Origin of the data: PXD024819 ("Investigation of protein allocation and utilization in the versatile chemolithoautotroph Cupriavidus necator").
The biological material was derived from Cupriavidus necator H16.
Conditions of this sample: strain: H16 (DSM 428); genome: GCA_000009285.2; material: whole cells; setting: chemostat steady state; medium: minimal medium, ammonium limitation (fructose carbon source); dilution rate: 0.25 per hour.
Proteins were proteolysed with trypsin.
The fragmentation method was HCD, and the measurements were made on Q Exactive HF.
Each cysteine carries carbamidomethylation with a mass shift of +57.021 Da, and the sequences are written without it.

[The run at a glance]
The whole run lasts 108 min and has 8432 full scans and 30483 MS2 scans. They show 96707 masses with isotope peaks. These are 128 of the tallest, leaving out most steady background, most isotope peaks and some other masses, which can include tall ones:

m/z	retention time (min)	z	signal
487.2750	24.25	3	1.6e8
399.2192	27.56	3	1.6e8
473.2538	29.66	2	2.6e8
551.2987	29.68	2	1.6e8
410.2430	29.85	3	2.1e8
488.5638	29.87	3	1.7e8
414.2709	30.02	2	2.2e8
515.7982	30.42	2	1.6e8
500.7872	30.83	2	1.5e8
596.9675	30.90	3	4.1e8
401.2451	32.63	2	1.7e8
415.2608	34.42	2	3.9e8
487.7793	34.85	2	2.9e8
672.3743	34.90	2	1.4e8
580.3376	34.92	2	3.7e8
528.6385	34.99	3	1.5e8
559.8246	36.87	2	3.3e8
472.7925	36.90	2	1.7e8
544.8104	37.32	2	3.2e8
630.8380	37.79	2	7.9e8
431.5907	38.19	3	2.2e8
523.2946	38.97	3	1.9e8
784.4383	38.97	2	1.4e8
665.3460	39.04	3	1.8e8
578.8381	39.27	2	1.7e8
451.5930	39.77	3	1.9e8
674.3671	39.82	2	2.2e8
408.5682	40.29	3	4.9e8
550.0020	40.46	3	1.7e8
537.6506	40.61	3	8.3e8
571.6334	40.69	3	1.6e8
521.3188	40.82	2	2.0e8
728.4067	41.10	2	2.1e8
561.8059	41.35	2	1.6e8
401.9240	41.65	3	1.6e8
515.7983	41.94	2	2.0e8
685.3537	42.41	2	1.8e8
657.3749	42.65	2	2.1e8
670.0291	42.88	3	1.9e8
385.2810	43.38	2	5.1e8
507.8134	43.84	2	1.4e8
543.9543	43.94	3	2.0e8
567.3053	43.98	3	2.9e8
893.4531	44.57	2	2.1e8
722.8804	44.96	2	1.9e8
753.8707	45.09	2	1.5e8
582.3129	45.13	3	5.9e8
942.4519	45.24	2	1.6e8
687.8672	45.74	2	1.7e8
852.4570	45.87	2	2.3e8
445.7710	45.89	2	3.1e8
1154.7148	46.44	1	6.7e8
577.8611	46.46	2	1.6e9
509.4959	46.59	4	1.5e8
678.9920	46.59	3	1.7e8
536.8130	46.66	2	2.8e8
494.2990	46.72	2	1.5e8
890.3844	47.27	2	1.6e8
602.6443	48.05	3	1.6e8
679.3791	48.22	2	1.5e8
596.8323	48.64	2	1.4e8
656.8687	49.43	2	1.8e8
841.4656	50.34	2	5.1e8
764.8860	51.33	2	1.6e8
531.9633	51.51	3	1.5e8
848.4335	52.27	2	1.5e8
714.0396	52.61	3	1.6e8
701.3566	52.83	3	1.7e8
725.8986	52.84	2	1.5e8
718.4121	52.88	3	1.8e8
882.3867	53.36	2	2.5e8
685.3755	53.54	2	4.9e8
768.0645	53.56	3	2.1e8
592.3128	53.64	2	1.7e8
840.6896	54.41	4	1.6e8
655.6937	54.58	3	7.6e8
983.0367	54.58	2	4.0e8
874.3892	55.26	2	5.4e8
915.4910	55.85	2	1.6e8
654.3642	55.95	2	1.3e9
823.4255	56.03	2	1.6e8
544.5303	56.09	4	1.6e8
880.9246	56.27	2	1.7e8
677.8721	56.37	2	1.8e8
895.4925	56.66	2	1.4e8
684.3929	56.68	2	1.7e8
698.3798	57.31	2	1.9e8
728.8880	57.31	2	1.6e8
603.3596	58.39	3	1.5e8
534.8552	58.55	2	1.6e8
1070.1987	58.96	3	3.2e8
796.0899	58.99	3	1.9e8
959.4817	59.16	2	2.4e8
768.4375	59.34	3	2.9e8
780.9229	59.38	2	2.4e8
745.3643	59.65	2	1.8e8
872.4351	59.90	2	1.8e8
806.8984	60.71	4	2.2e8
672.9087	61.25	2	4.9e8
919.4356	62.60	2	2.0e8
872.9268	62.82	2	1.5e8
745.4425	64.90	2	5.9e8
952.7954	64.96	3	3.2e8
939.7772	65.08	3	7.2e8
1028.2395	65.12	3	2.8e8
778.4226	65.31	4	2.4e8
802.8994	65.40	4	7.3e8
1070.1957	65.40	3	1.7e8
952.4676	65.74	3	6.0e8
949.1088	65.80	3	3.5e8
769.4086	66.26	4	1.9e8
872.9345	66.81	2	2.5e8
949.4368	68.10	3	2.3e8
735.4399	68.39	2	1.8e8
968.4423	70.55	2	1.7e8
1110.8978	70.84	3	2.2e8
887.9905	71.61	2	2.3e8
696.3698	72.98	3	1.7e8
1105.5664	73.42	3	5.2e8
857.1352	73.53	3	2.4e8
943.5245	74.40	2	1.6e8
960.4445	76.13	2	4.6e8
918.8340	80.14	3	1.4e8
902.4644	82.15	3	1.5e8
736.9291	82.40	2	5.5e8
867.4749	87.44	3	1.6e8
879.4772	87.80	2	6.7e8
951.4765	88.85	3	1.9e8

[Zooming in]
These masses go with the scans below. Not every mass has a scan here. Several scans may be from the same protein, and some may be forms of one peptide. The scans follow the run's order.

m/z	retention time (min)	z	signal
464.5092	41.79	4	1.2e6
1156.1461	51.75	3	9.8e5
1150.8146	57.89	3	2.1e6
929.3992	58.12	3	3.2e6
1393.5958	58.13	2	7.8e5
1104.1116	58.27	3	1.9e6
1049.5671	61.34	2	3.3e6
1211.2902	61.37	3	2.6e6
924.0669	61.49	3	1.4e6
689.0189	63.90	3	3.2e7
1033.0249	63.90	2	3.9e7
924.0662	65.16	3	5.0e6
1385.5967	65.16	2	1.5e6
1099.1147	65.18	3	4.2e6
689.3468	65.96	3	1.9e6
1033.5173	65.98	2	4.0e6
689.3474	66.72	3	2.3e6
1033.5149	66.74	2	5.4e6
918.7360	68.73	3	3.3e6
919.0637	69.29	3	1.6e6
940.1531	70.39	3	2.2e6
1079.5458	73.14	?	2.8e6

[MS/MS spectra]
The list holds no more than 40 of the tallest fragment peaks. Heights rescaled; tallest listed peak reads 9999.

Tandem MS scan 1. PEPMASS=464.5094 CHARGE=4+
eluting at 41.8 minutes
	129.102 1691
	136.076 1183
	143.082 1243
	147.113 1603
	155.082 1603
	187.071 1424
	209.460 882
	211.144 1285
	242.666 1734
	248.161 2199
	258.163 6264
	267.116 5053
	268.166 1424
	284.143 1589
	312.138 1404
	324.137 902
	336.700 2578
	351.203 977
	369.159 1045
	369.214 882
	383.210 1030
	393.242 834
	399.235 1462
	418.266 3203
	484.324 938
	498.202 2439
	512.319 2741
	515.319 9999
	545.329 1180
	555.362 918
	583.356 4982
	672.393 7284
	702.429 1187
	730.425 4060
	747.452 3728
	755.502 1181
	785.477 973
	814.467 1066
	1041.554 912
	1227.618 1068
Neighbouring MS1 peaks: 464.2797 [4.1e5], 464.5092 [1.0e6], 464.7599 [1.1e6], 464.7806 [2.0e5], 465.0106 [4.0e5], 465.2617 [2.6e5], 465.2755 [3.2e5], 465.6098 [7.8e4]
Explained peaks: no assignments
Likeliest peptide: unidentified

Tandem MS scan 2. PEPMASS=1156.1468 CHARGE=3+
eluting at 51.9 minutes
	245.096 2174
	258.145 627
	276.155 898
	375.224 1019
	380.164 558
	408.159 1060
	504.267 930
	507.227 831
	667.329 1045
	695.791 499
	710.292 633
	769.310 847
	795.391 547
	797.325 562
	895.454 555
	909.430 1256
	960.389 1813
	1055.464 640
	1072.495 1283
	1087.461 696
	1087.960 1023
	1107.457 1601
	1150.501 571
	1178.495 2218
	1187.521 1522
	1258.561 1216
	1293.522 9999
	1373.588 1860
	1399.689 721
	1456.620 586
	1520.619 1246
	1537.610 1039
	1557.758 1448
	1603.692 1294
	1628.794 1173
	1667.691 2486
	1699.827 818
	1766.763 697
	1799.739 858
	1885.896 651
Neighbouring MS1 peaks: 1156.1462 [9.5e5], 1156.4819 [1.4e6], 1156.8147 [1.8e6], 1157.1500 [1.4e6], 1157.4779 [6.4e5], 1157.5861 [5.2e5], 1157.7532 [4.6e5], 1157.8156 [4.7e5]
Explained peaks:
m/z 276.155: y2 +EK
m/z 375.224: y3 +V
m/z 504.267: y4 +E
m/z 667.329: y5 +Y
m/z 795.391: y6 +Q
m/z 909.430: y7 +N
m/z 1072.495: y8 +Y
m/z 1187.521: y9 +D
m/z 1258.561: y10 +A
m/z 1373.588: y11 +D
m/z 1520.619: y12 +M(+15.99)
m/z 1667.691: y13 +F
m/z 1766.763: y14 +V
m/z 1087.461: y17^2+ +PM(+15.99)Y
m/z 710.292: b5
m/z 797.325: b6 +S
m/z 960.389: b7 +Y
m/z 1107.457: b8 +F
m/z 1178.495: b9 +A
m/z 1293.522: b10 +D
m/z 695.791: b11^2+ +P
m/z 1537.610: b12 +M(+15.99)
m/z 769.310: b12^2+
m/z 1799.739: b14 +YV
m/z 258.145: y2-H2O
m/z 1055.464: y8-NH3
m/z 1456.620: y12-CH4SO
m/z 1603.692: y13-CH4SO
m/z 1150.501: a9
m/z 245.096: internal PM(+15.99)
m/z 408.159: internal PM(+15.99)Y
m/z 507.227: internal PM(+15.99)YV
m/z 1087.960: y17^2+ 13C
Likeliest peptide: RECTYSYFADPM(+15.99)YVFM(+15.99)DADYNQYEVEK
Estimated probability: 0.99
From: Elongation factor P (efp, Q0K8N9)
Probably mixed in: ITTINAAAGTGSFNVSFAAGDVTK [z=2] - y9 895.454, y14 1399.689, y16 1557.758, y17 1628.794, y18 1699.827

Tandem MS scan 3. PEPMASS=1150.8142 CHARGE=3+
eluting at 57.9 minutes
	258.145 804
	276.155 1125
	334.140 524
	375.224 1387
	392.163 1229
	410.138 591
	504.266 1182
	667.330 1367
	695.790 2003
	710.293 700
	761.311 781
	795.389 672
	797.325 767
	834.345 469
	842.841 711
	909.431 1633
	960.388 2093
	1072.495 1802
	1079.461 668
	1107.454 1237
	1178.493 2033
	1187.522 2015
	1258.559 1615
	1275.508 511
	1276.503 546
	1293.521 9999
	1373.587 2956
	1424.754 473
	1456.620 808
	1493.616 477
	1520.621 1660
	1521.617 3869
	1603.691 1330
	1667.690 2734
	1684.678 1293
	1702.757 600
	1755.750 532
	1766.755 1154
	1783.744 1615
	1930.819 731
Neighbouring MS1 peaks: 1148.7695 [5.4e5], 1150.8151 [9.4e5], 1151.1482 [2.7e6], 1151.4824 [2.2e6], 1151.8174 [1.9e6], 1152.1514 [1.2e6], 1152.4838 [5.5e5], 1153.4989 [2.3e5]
Compared with scan 2, this peptide measures about 16.00 Da lighter. Shared peaks include that scan's y7, y8, y9, y10, y11, y12, y13 and y14. Moved by the same mass, divided by the ion's charge: that scan's b12 to 1521.617, b12^2+ to 761.311, b14 to 1783.744, y17^2+ to 1079.461.
Explained peaks:
m/z 276.155: y2 +EK
m/z 375.224: y3 +V
m/z 504.266: y4 +E
m/z 667.330: y5 +Y
m/z 795.389: y6 +Q
m/z 909.431: y7 +N
m/z 1072.495: y8 +Y
m/z 1187.522: y9 +D
m/z 1258.559: y10 +A
m/z 1373.587: y11 +D
m/z 1520.621: y12 +M(+15.99)
m/z 1667.690: y13 +F
m/z 834.345: y13^2+
m/z 1766.755: y14 +V
m/z 1079.461: y17^2+ +PMY
m/z 710.293: b5
m/z 797.325: b6 +S
m/z 960.388: b7 +Y
m/z 1107.454: b8 +F
m/z 1178.493: b9 +A
m/z 1293.521: b10 +D
m/z 695.790: b11^2+ +P
m/z 1521.617: b12 +M
m/z 761.311: b12^2+
m/z 1684.678: b13 +Y
m/z 842.841: b13^2+
m/z 1783.744: b14 +V
m/z 1930.819: b15 +F
m/z 258.145: y2-H2O
m/z 1456.620: y12-CH4SO
m/z 1603.691: y13-CH4SO
m/z 1702.757: y14-CH4SO
m/z 1275.508: b10-H2O
m/z 1276.503: b10-NH3
m/z 1493.616: a12
m/z 1755.750: a14
m/z 334.140: internal FAD
m/z 392.163: internal PMY
m/z 410.138: internal FM(+15.99)D
Likeliest peptide: RECTYSYFADPMYVFM(+15.99)DADYNQYEVEK
Estimated probability: 0.99
From: Elongation factor P (efp, Q0K8N9)

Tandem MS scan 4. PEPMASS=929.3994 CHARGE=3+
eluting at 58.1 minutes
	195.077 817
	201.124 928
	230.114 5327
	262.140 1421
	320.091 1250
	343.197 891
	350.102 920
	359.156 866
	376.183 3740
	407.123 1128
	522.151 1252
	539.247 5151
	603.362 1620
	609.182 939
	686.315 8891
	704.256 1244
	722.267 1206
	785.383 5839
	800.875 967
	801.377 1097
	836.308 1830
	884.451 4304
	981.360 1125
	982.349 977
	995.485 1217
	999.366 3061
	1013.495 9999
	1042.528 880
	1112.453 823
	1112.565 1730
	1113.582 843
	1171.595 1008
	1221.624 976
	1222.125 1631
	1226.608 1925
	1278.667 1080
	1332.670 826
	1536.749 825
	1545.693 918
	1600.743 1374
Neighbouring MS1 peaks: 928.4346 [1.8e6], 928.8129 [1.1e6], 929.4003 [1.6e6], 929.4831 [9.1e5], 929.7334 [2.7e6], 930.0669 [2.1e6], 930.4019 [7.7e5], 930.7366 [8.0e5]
Explained peaks:
m/z 262.140: y2 +DK
m/z 376.183: y3 +N
m/z 539.247: y4 +Y
m/z 686.315: y5 +F
m/z 785.383: y6 +V
m/z 884.451: y7 +V
m/z 1013.495: y8 +E
m/z 1112.565: y9 +V
m/z 1226.608: y10 +N
m/z 1545.693: y13 +DGM(+15.99)
m/z 350.102: b3 +DSM(+15.99)
m/z 407.123: b4 +G
m/z 522.151: b5 +D
m/z 609.182: b6 +S
m/z 722.267: b7 +L
m/z 836.308: b8 +N
m/z 999.366: b9 +Y
m/z 1112.453: b10 +L
m/z 359.156: y3-NH3
m/z 995.485: y8-H2O
m/z 704.256: b7-H2O
m/z 981.360: b9-H2O
m/z 982.349: b9-NH3
m/z 201.124: internal SL
m/z 320.091: internal M(+15.99)GD
Likeliest peptide: DSM(+15.99)GDSLNYLEDGM(+15.99)NVEVVFYNDK
Estimated probability: 0.99
From: Elongation factor P (efp, Q0K8N9)

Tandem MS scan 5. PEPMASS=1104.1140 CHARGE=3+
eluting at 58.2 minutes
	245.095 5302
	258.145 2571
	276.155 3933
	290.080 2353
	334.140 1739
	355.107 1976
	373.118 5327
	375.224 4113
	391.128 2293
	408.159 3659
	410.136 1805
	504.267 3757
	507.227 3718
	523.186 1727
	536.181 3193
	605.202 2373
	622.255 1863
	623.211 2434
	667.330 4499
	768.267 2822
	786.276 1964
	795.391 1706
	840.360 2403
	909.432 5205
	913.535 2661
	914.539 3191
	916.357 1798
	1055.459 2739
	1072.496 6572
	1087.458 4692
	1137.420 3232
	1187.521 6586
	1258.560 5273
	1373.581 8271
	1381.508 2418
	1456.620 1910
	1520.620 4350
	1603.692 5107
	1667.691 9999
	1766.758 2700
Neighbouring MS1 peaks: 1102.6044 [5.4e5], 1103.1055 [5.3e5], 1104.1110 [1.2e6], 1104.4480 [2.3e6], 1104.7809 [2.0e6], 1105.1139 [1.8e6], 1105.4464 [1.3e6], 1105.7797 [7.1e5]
Against scan 3, the neutral mass is about 140.10 Da lighter. Shared peaks include scan 3's y7, y8, y9, y10, y11, y12, y13 and y14. Shifted by that mass: scan 3's b12 to 1381.508 (b11 here).
Explained peaks:
m/z 276.155: y2 +EK
m/z 375.224: y3 +V
m/z 504.267: y4 +E
m/z 667.330: y5 +Y
m/z 795.391: y6 +Q
m/z 909.432: y7 +N
m/z 1072.496: y8 +Y
m/z 1187.521: y9 +D
m/z 1258.560: y10 +A
m/z 1373.581: y11 +D
m/z 1520.620: y12 +M(+15.99)
m/z 1667.691: y13 +F
m/z 1766.758: y14 +V
m/z 1087.458: y17^2+ +PM(+15.99)Y
m/z 290.080: b2 +EC
m/z 391.128: b3 +T
m/z 1137.420: b9
m/z 1381.508: b11 +PM(+15.99)
m/z 258.145: y2-H2O
m/z 1055.459: y8-NH3
m/z 1456.620: y12-CH4SO
m/z 1603.692: y13-CH4SO
m/z 373.118: b3-H2O
m/z 536.181: b4-H2O
m/z 623.211: b5-H2O
m/z 786.276: b6-H2O
m/z 245.095: internal PM(+15.99)
m/z 334.140: internal FAD
m/z 408.159: internal PM(+15.99)Y
m/z 410.136: internal FM(+15.99)D
m/z 507.227: internal PM(+15.99)YV
m/z 523.186: internal DPM(+15.99)Y
Likeliest peptide: ECTYSYFADPM(+15.99)YVFM(+15.99)DADYNQYEVEK
Estimated probability: 0.99
From: Elongation factor P (efp, Q0K8N9)

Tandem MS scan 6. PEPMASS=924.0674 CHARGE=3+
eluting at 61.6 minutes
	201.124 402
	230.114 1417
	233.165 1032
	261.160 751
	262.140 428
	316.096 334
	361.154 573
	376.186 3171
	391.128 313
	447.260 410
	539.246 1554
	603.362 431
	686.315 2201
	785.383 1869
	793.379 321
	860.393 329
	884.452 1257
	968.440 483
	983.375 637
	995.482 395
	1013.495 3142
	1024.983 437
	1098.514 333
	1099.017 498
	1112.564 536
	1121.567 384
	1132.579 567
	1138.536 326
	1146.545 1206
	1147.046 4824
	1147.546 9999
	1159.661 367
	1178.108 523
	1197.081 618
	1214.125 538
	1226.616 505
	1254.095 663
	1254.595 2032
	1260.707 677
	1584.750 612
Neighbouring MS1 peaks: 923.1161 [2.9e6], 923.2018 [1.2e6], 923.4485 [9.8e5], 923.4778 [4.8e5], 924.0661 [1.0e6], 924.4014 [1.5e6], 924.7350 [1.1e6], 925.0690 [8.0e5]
Against scan 4, the neutral mass is about 16.00 Da lighter. The peaks in common include scan 4's y3, y4, y5, y6, y7, y8, y9 and y10. Shifted by that mass: scan 4's b4 to 391.128, b9 to 983.375.
Explained peaks:
m/z 262.140: y2 +DK
m/z 376.186: y3 +N
m/z 539.246: y4 +Y
m/z 686.315: y5 +F
m/z 785.383: y6 +V
m/z 884.452: y7 +V
m/z 1013.495: y8 +E
m/z 1112.564: y9 +V
m/z 1226.616: y10 +N
m/z 391.128: b4
m/z 983.375: b9
m/z 995.482: y8-H2O
m/z 316.096: b3-H2O
m/z 361.154: internal M(+15.99)NV
Likeliest peptide: DSMGDSLNYLEDGM(+15.99)NVEVVFYNDK
Estimated probability: 0.90
From: Elongation factor P (efp, Q0K8N9)

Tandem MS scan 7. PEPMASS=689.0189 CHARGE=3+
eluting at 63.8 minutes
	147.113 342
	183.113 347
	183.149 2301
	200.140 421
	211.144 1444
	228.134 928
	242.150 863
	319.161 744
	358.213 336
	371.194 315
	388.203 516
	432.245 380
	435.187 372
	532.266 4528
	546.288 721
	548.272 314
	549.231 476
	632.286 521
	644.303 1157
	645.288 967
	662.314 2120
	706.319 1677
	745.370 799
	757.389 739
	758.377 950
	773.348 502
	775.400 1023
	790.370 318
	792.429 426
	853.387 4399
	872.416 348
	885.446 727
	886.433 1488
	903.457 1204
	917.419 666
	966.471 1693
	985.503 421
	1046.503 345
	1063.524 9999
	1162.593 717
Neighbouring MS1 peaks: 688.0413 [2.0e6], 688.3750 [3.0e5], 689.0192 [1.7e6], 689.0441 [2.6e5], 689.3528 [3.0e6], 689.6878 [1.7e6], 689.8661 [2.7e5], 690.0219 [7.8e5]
Explained peaks:
m/z 147.113: y1 +K
m/z 319.161: y3 +GD
m/z 432.245: y4 +I
m/z 546.288: y5 +N
m/z 706.319: y6 +C
m/z 853.387: y7 +F
m/z 966.471: y8 +L
m/z 1063.524: y9 +P
m/z 532.266: y9^2+
m/z 1162.593: y10 +V
m/z 228.134: b2 +IN
m/z 662.314: b6
m/z 775.400: b7 +L
m/z 903.457: b8 +Q
m/z 1046.503: y9-NH3
m/z 644.303: b6-H2O
m/z 645.288: b6-NH3
m/z 757.389: b7-H2O
m/z 758.377: b7-NH3
m/z 885.446: b8-H2O
m/z 886.433: b8-NH3
m/z 985.503: b9-NH3
m/z 200.140: a2
m/z 183.149: internal PL-CO
m/z 211.144: internal PL
m/z 242.150: internal LQ
m/z 358.213: internal PLF
m/z 371.194: internal ELQ
m/z 435.187: internal TGFE
m/z 632.286: internal PLFCN
m/z 745.370: internal PLFCNI
Likeliest peptide: INTGFELQVPLFCNIGDK
Estimated probability: 0.99
From: Elongation factor P (efp, Q0K8N9)

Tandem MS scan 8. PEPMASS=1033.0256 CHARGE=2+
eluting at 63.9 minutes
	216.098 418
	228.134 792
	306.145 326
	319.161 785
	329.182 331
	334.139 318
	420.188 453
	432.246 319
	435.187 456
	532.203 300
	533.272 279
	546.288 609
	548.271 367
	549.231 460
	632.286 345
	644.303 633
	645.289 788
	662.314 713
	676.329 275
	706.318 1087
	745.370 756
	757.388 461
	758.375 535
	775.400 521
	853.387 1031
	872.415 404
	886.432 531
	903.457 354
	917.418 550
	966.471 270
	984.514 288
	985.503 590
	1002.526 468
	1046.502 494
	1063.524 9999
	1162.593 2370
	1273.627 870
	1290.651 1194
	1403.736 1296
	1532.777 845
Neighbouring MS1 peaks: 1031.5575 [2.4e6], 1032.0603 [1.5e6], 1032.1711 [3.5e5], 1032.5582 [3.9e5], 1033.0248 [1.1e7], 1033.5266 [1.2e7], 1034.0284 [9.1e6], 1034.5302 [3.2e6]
Same neutral mass as scan 7, at another charge and at about the same time. Shared peaks include that scan's y3, y4, y5, y6, y7, y8, y9 and y10.
Explained peaks:
m/z 319.161: y3 +GDK
m/z 432.246: y4 +I
m/z 546.288: y5 +N
m/z 706.318: y6 +C
m/z 853.387: y7 +F
m/z 966.471: y8 +L
m/z 1063.524: y9 +P
m/z 1162.593: y10 +V
m/z 1290.651: y11 +Q
m/z 1403.736: y12 +L
m/z 1532.777: y13 +E
m/z 228.134: b2 +IN
m/z 329.182: b3 +T
m/z 533.272: b5 +GF
m/z 662.314: b6 +E
m/z 775.400: b7 +L
m/z 903.457: b8 +Q
m/z 1002.526: b9 +V
m/z 1046.502: y9-NH3
m/z 1273.627: y11-NH3
m/z 644.303: b6-H2O
m/z 645.289: b6-NH3
m/z 757.388: b7-H2O
m/z 758.375: b7-NH3
m/z 886.432: b8-NH3
m/z 984.514: b9-H2O
m/z 985.503: b9-NH3
m/z 216.098: internal NT
m/z 306.145: internal TGF
m/z 334.139: internal GFE
m/z 420.188: internal NTGF
m/z 435.187: internal TGFE
m/z 632.286: internal PLFCN
m/z 745.370: internal PLFCNI
Likeliest peptide: INTGFELQVPLFCNIGDK
Estimated probability: 0.99
From: Elongation factor P (efp, Q0K8N9)

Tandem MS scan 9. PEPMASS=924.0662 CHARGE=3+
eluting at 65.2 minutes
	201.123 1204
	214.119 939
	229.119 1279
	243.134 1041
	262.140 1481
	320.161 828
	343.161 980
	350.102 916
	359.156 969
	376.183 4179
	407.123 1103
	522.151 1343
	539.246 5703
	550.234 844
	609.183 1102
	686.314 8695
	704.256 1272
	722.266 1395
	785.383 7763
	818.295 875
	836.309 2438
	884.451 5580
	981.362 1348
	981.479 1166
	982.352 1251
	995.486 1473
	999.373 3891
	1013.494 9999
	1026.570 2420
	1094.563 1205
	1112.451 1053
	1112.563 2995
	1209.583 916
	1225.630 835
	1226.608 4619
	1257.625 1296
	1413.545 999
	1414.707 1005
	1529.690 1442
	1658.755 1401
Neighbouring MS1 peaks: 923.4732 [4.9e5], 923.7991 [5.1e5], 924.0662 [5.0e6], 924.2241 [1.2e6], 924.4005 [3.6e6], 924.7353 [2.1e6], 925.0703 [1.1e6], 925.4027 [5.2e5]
The same precursor as scan 6, but 4 min later. A modification may sit on another residue here, which would move the fragments between the two sites. The peaks in common include that scan's y3, y4, y5, y6, y7, y8, y9 and y10.
Explained peaks:
m/z 262.140: y2 +DK
m/z 376.183: y3 +N
m/z 539.246: y4 +Y
m/z 686.314: y5 +F
m/z 785.383: y6 +V
m/z 884.451: y7 +V
m/z 1013.494: y8 +E
m/z 1112.563: y9 +V
m/z 1226.608: y10 +N
m/z 1529.690: y13 +DGM
m/z 350.102: b3 +DSM(+15.99)
m/z 407.123: b4 +G
m/z 522.151: b5 +D
m/z 609.183: b6 +S
m/z 722.266: b7 +L
m/z 836.309: b8 +N
m/z 999.373: b9 +Y
m/z 1112.451: b10 +L
m/z 1413.545: b13 +EDG
m/z 359.156: y3-NH3
m/z 995.486: y8-H2O
m/z 1209.583: y10-NH3
m/z 704.256: b7-H2O
m/z 818.295: b8-H2O
m/z 981.362: b9-H2O
m/z 982.352: b9-NH3
m/z 201.123: internal SL
m/z 214.119: internal NV
m/z 229.119: internal VE
m/z 243.134: internal LE
m/z 343.161: internal NVE
Likeliest peptide: DSM(+15.99)GDSLNYLEDGMNVEVVFYNDK
Estimated probability: 0.99
From: Elongation factor P (efp, Q0K8N9)

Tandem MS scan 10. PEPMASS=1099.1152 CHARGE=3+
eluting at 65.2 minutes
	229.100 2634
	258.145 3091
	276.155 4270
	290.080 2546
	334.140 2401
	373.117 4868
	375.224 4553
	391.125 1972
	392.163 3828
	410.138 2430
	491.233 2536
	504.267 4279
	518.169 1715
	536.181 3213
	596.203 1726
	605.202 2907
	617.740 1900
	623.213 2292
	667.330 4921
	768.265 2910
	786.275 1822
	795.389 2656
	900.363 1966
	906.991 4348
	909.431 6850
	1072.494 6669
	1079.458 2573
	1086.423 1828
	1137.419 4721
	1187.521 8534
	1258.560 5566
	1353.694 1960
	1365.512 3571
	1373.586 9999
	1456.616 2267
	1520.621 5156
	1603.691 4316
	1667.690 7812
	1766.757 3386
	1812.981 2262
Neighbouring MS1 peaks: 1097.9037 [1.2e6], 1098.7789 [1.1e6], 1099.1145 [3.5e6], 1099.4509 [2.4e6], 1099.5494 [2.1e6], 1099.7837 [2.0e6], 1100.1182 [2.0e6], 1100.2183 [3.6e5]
Explained peaks:
m/z 276.155: y2 +EK
m/z 375.224: y3 +V
m/z 504.267: y4 +E
m/z 667.330: y5 +Y
m/z 795.389: y6 +Q
m/z 909.431: y7 +N
m/z 1072.494: y8 +Y
m/z 1187.521: y9 +D
m/z 1258.560: y10 +A
m/z 1373.586: y11 +D
m/z 1520.621: y12 +M(+15.99)
m/z 1667.690: y13 +F
m/z 1766.757: y14 +V
m/z 1079.458: y17^2+ +PMY
m/z 290.080: b2 +EC
m/z 391.125: b3 +T
m/z 1137.419: b9
m/z 1365.512: b11 +PM
m/z 258.145: y2-H2O
m/z 1456.616: y12-CH4SO
m/z 1603.691: y13-CH4SO
m/z 373.117: b3-H2O
m/z 536.181: b4-H2O
m/z 623.213: b5-H2O
m/z 786.275: b6-H2O
m/z 229.100: internal PM
m/z 334.140: internal FAD
m/z 392.163: internal PMY
m/z 410.138: internal FM(+15.99)D
m/z 491.233: internal PMYV
Likeliest peptide: ECTYSYFADPMYVFM(+15.99)DADYNQYEVEK at M+1
Estimated probability: 0.99
From: Elongation factor P (efp, Q0K8N9)

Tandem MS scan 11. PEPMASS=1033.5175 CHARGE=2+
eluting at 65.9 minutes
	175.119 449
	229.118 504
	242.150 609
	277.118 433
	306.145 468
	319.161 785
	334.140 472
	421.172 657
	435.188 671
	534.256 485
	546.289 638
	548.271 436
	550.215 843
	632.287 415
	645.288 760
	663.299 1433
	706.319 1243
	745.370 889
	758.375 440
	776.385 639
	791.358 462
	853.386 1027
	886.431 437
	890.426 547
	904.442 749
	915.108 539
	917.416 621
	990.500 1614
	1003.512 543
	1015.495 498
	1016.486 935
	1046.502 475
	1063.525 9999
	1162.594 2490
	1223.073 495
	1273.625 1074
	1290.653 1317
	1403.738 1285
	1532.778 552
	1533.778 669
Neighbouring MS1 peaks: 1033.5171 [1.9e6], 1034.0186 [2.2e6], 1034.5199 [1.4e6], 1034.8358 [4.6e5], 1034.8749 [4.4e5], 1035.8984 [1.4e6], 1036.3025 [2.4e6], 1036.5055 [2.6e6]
Against scan 8, this peptide measures about 0.98 Da heavier. The peaks in common include scan 8's y5, y6, y7, y9, y10, y11, y12 and y13. Moved by the same mass: scan 8's b2 to 229.118, b5 to 534.256, b6 to 663.299, b7 to 776.385, b8 to 904.442.
Explained peaks:
m/z 319.161: y3 +GDK
m/z 546.289: y5 +NI
m/z 706.319: y6 +C
m/z 853.386: y7 +F
m/z 1063.525: y9 +PL
m/z 1162.594: y10 +V
m/z 1290.653: y11 +Q
m/z 1403.738: y12 +L
m/z 1532.778: y13 +E
m/z 229.118: b2 +IN(+0.98)
m/z 534.256: b5 +TGF
m/z 663.299: b6 +E
m/z 776.385: b7 +L
m/z 904.442: b8 +Q
m/z 1003.512: b9 +V
m/z 1046.502: y9-NH3
m/z 1273.625: y11-NH3
m/z 645.288: b6-H2O
m/z 758.375: b7-H2O
m/z 886.431: b8-H2O
m/z 242.150: internal LQ
m/z 277.118: internal FE
m/z 306.145: internal TGF
m/z 334.140: internal GFE
m/z 421.172: internal N(+0.98)TGF
m/z 435.188: internal TGFE
m/z 632.287: internal PLFCN
m/z 745.370: internal PLFCNI
m/z 1533.778: y13 13C
Likeliest peptide: IN(+0.98)TGFELQVPLFCNIGDK
Estimated probability: 0.98
From: Elongation factor P (efp, Q0K8N9)

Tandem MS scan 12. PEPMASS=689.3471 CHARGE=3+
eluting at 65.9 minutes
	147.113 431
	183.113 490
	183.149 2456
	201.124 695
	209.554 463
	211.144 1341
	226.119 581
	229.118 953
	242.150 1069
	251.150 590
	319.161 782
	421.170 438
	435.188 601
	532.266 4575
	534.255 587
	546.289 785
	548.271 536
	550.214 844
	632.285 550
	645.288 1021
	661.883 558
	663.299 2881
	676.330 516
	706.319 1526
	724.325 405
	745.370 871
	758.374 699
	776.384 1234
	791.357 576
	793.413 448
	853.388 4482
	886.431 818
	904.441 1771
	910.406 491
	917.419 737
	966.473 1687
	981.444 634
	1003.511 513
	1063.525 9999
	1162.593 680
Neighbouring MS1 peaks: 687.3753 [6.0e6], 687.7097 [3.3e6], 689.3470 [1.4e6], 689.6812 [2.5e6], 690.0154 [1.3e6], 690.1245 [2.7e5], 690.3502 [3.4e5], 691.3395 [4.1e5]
The same neutral mass as scan 11, at another charge and at about the same time. Shared peaks include that scan's b8, b9, y3, y5, y6, y7, y9 and y10.
Explained peaks:
m/z 147.113: y1 +K
m/z 319.161: y3 +GD
m/z 546.289: y5 +NI
m/z 706.319: y6 +C
m/z 853.388: y7 +F
m/z 966.473: y8 +L
m/z 1063.525: y9 +P
m/z 532.266: y9^2+
m/z 1162.593: y10 +V
m/z 229.118: b2 +IN(+0.98)
m/z 534.255: b5 +TGF
m/z 663.299: b6 +E
m/z 776.384: b7 +L
m/z 904.441: b8 +Q
m/z 1003.511: b9 +V
m/z 645.288: b6-H2O
m/z 758.374: b7-H2O
m/z 886.431: b8-H2O
m/z 201.124: a2
m/z 183.149: internal PL-CO
m/z 211.144: internal PL
m/z 242.150: internal LQ
m/z 421.170: internal N(+0.98)TGF
m/z 435.188: internal TGFE
m/z 632.285: internal PLFCN
m/z 745.370: internal PLFCNI
Likeliest peptide: IN(+0.98)TGFELQVPLFCNIGDK
Estimated probability: 0.98
From: Elongation factor P (efp, Q0K8N9)

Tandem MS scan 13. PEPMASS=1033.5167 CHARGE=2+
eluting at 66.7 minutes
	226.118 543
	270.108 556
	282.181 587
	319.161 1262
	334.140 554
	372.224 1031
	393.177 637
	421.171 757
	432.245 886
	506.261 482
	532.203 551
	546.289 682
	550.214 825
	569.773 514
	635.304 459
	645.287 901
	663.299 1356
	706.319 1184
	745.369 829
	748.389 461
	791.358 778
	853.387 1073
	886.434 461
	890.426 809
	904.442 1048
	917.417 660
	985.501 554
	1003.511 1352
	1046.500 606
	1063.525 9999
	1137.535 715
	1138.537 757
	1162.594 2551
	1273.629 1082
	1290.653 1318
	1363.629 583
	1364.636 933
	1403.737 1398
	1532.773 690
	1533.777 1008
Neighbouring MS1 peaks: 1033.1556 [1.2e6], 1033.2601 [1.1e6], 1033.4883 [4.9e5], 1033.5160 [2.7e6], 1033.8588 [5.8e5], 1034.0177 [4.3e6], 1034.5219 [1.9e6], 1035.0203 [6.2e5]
Same neutral mass as scan 12, in a different charge state. The peaks in common include scan 12's b8, b9, y3, y5, y6, y7, y9 and y10.
Explained peaks:
m/z 319.161: y3 +GDK
m/z 432.245: y4 +I
m/z 546.289: y5 +N
m/z 706.319: y6 +C
m/z 853.387: y7 +F
m/z 1063.525: y9 +PL
m/z 1162.594: y10 +V
m/z 1290.653: y11 +Q
m/z 1403.737: y12 +L
m/z 1532.773: y13 +E
m/z 663.299: b6
m/z 904.442: b8 +LQ
m/z 1003.511: b9 +V
m/z 1046.500: y9-NH3
m/z 1273.629: y11-NH3
m/z 645.287: b6-H2O
m/z 886.434: b8-H2O
m/z 985.501: b9-H2O
m/z 635.304: a6
m/z 334.140: internal GFE
m/z 421.171: internal N(+0.98)TGF
m/z 745.369: internal PLFCNI
m/z 1533.777: y13 13C
Likeliest peptide: IN(+0.98)TGFELQVPLFCNIGDK
Estimated probability: 0.95
From: Elongation factor P (efp, Q0K8N9)

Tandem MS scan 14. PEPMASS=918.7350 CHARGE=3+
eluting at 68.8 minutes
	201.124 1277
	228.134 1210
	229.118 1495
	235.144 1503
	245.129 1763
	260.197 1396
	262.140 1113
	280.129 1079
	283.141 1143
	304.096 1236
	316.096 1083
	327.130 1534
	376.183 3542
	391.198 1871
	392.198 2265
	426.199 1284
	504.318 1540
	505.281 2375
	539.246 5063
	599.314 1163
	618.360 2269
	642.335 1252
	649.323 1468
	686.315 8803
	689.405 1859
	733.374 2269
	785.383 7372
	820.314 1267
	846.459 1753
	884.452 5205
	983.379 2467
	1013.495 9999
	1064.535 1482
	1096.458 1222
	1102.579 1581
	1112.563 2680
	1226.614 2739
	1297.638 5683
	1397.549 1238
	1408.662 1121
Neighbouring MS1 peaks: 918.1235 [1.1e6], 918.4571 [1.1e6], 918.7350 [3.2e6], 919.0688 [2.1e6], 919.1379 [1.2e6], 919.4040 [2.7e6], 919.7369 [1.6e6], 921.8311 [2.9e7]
Against scan 9, the neutral mass is about 15.99 Da lighter. The peaks in common include that scan's y3, y4, y5, y6, y7, y8, y9 and y10. Shifted by that mass: scan 9's b8 to 820.314, b9 to 983.379, b10 to 1096.458, b13 to 1397.549.
Explained peaks:
m/z 262.140: y2 +DK
m/z 376.183: y3 +N
m/z 539.246: y4 +Y
m/z 686.315: y5 +F
m/z 785.383: y6 +V
m/z 884.452: y7 +V
m/z 1013.495: y8 +E
m/z 1112.563: y9 +V
m/z 1226.614: y10 +N
m/z 820.314: b8
m/z 983.379: b9 +Y
m/z 1096.458: b10 +L
m/z 1397.549: b13 +EDG
m/z 316.096: b3-H2O
m/z 201.124: internal SL
m/z 228.134: internal LN
m/z 229.118: internal VE
m/z 304.096: internal MGD
m/z 391.198: internal LNY
Likeliest peptide: DSMGDSLNYLEDGMNVEVVFYNDK
Estimated probability: 0.99
From: Elongation factor P (efp, Q0K8N9)

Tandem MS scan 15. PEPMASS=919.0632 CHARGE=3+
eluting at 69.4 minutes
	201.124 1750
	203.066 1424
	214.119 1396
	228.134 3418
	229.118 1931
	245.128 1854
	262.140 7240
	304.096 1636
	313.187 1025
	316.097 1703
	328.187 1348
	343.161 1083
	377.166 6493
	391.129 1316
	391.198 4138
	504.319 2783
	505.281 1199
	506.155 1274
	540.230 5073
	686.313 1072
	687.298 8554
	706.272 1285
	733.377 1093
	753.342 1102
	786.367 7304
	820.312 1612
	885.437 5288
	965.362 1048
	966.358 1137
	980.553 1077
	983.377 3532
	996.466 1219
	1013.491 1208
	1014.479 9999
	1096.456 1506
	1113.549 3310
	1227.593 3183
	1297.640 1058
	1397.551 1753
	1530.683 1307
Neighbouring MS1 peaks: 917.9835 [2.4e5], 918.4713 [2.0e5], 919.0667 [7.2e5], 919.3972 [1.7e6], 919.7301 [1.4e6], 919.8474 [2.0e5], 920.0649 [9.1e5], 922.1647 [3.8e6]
Relative to scan 14, this peptide measures about 0.98 Da heavier. Recurring here: scan 14's b8, b9, b10, b13 and y2. Moved by the same mass: scan 14's y3 to 377.166, y4 to 540.230, y5 to 687.298, y6 to 786.367, y7 to 885.437.
Explained peaks:
m/z 262.140: y2 +DK
m/z 377.166: y3 +N(+0.98)
m/z 540.230: y4 +Y
m/z 687.298: y5 +F
m/z 786.367: y6 +V
m/z 885.437: y7 +V
m/z 1014.479: y8 +E
m/z 1113.549: y9 +V
m/z 1227.593: y10 +N
m/z 1530.683: y13 +DGM
m/z 203.066: b2 +DS
m/z 391.129: b4 +MG
m/z 506.155: b5 +D
m/z 706.272: b7 +SL
m/z 820.312: b8 +N
m/z 983.377: b9 +Y
m/z 1096.456: b10 +L
m/z 1397.551: b13 +EDG
m/z 996.466: y8-H2O
m/z 316.097: b3-H2O
m/z 965.362: b9-H2O
m/z 966.358: b9-NH3
m/z 201.124: internal SL
m/z 214.119: internal NV
m/z 228.134: internal LN
m/z 229.118: internal VE
m/z 304.096: internal MGD
m/z 328.187: internal VEV
m/z 343.161: internal NVE
m/z 391.198: internal LNY
Likeliest peptide: DSMGDSLNYLEDGMNVEVVFYN(+0.98)DK
Estimated probability: 0.99
From: Elongation factor P (efp, Q0K8N9)

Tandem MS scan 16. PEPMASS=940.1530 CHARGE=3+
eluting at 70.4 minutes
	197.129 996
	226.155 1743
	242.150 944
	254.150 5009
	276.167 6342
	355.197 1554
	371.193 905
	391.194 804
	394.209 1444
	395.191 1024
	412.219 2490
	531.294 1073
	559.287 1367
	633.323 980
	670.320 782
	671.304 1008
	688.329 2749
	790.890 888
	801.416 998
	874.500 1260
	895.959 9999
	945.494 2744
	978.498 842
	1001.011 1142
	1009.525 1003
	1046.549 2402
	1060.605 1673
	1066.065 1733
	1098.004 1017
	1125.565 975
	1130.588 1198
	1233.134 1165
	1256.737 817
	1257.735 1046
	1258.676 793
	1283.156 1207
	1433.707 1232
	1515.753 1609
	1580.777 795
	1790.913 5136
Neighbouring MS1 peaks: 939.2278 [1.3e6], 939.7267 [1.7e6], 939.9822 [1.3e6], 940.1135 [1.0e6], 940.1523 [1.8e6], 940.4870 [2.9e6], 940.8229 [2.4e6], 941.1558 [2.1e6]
Explained peaks:
m/z 276.167: y2 +TR
m/z 391.194: y3 +D
m/z 633.323: y5 +EI
m/z 874.500: y7 +KI
m/z 1046.549: y9 +GD
m/z 1433.707: y12 +CNI
m/z 1580.777: y13 +F
m/z 790.890: y13^2+
m/z 1790.913: y15 +PL
m/z 895.959: y15^2+
m/z 945.494: y16^2+ +V
m/z 1009.525: y17^2+ +Q
m/z 1066.065: y18^2+ +L
m/z 1130.588: y19^2+ +E
m/z 1283.156: y22^2+ +TGF
m/z 254.150: b2 +(+26.02)-IN
m/z 355.197: b3 +T
m/z 412.219: b4 +G
m/z 559.287: b5 +F
m/z 688.329: b6 +E
m/z 801.416: b7 +L
m/z 1001.011: y17-NH3^2+
m/z 394.209: b4-H2O
m/z 395.191: b4-NH3
m/z 670.320: b6-H2O
m/z 671.304: b6-NH3
m/z 226.155: a2
m/z 531.294: a5
m/z 197.129: internal VP
m/z 242.150: internal LQ
m/z 371.193: internal ELQ
Likeliest peptide: (+26.02)-INTGFELQVPLFCNIGDKIEIDTR
Estimated probability: 0.90
From: Elongation factor P (efp, Q0K8N9)

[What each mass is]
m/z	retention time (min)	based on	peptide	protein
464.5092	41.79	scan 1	unknown	-
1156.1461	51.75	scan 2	RECTYSYFADPM(+15.99)YVFM(+15.99)DADYNQYEVEK	efp
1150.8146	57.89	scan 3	RECTYSYFADPMYVFM(+15.99)DADYNQYEVEK	efp
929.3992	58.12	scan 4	DSM(+15.99)GDSLNYLEDGM(+15.99)NVEVVFYNDK	efp
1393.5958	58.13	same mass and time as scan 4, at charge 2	DSM(+15.99)GDSLNYLEDGM(+15.99)NVEVVFYNDK	efp
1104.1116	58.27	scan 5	ECTYSYFADPM(+15.99)YVFM(+15.99)DADYNQYEVEK	efp
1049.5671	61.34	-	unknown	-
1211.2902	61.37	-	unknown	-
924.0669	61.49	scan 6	DSMGDSLNYLEDGM(+15.99)NVEVVFYNDK	efp
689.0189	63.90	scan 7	INTGFELQVPLFCNIGDK	efp
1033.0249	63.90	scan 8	INTGFELQVPLFCNIGDK	efp
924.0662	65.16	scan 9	DSM(+15.99)GDSLNYLEDGMNVEVVFYNDK	efp
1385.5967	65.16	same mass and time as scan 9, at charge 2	DSM(+15.99)GDSLNYLEDGMNVEVVFYNDK	efp
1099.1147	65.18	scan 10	ECTYSYFADPMYVFM(+15.99)DADYNQYEVEK at M+1	efp
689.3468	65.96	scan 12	IN(+0.98)TGFELQVPLFCNIGDK	efp
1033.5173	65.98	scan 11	IN(+0.98)TGFELQVPLFCNIGDK	efp
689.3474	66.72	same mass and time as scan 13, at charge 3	IN(+0.98)TGFELQVPLFCNIGDK	efp
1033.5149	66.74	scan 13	IN(+0.98)TGFELQVPLFCNIGDK	efp
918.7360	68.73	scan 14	DSMGDSLNYLEDGMNVEVVFYNDK	efp
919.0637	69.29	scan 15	DSMGDSLNYLEDGMNVEVVFYN(+0.98)DK	efp
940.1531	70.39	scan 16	(+26.02)-INTGFELQVPLFCNIGDKIEIDTR	efp
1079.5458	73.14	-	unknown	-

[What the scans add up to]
- Scans 2, 3, 4, 5, 6, 7, 8, 9, 10, 11, 12, 13, 14, 15 and 16: 5 peptides of Elongation factor P (efp, Q0K8N9). These scans cover residues 68-118 and 154-177 of its 186 residues.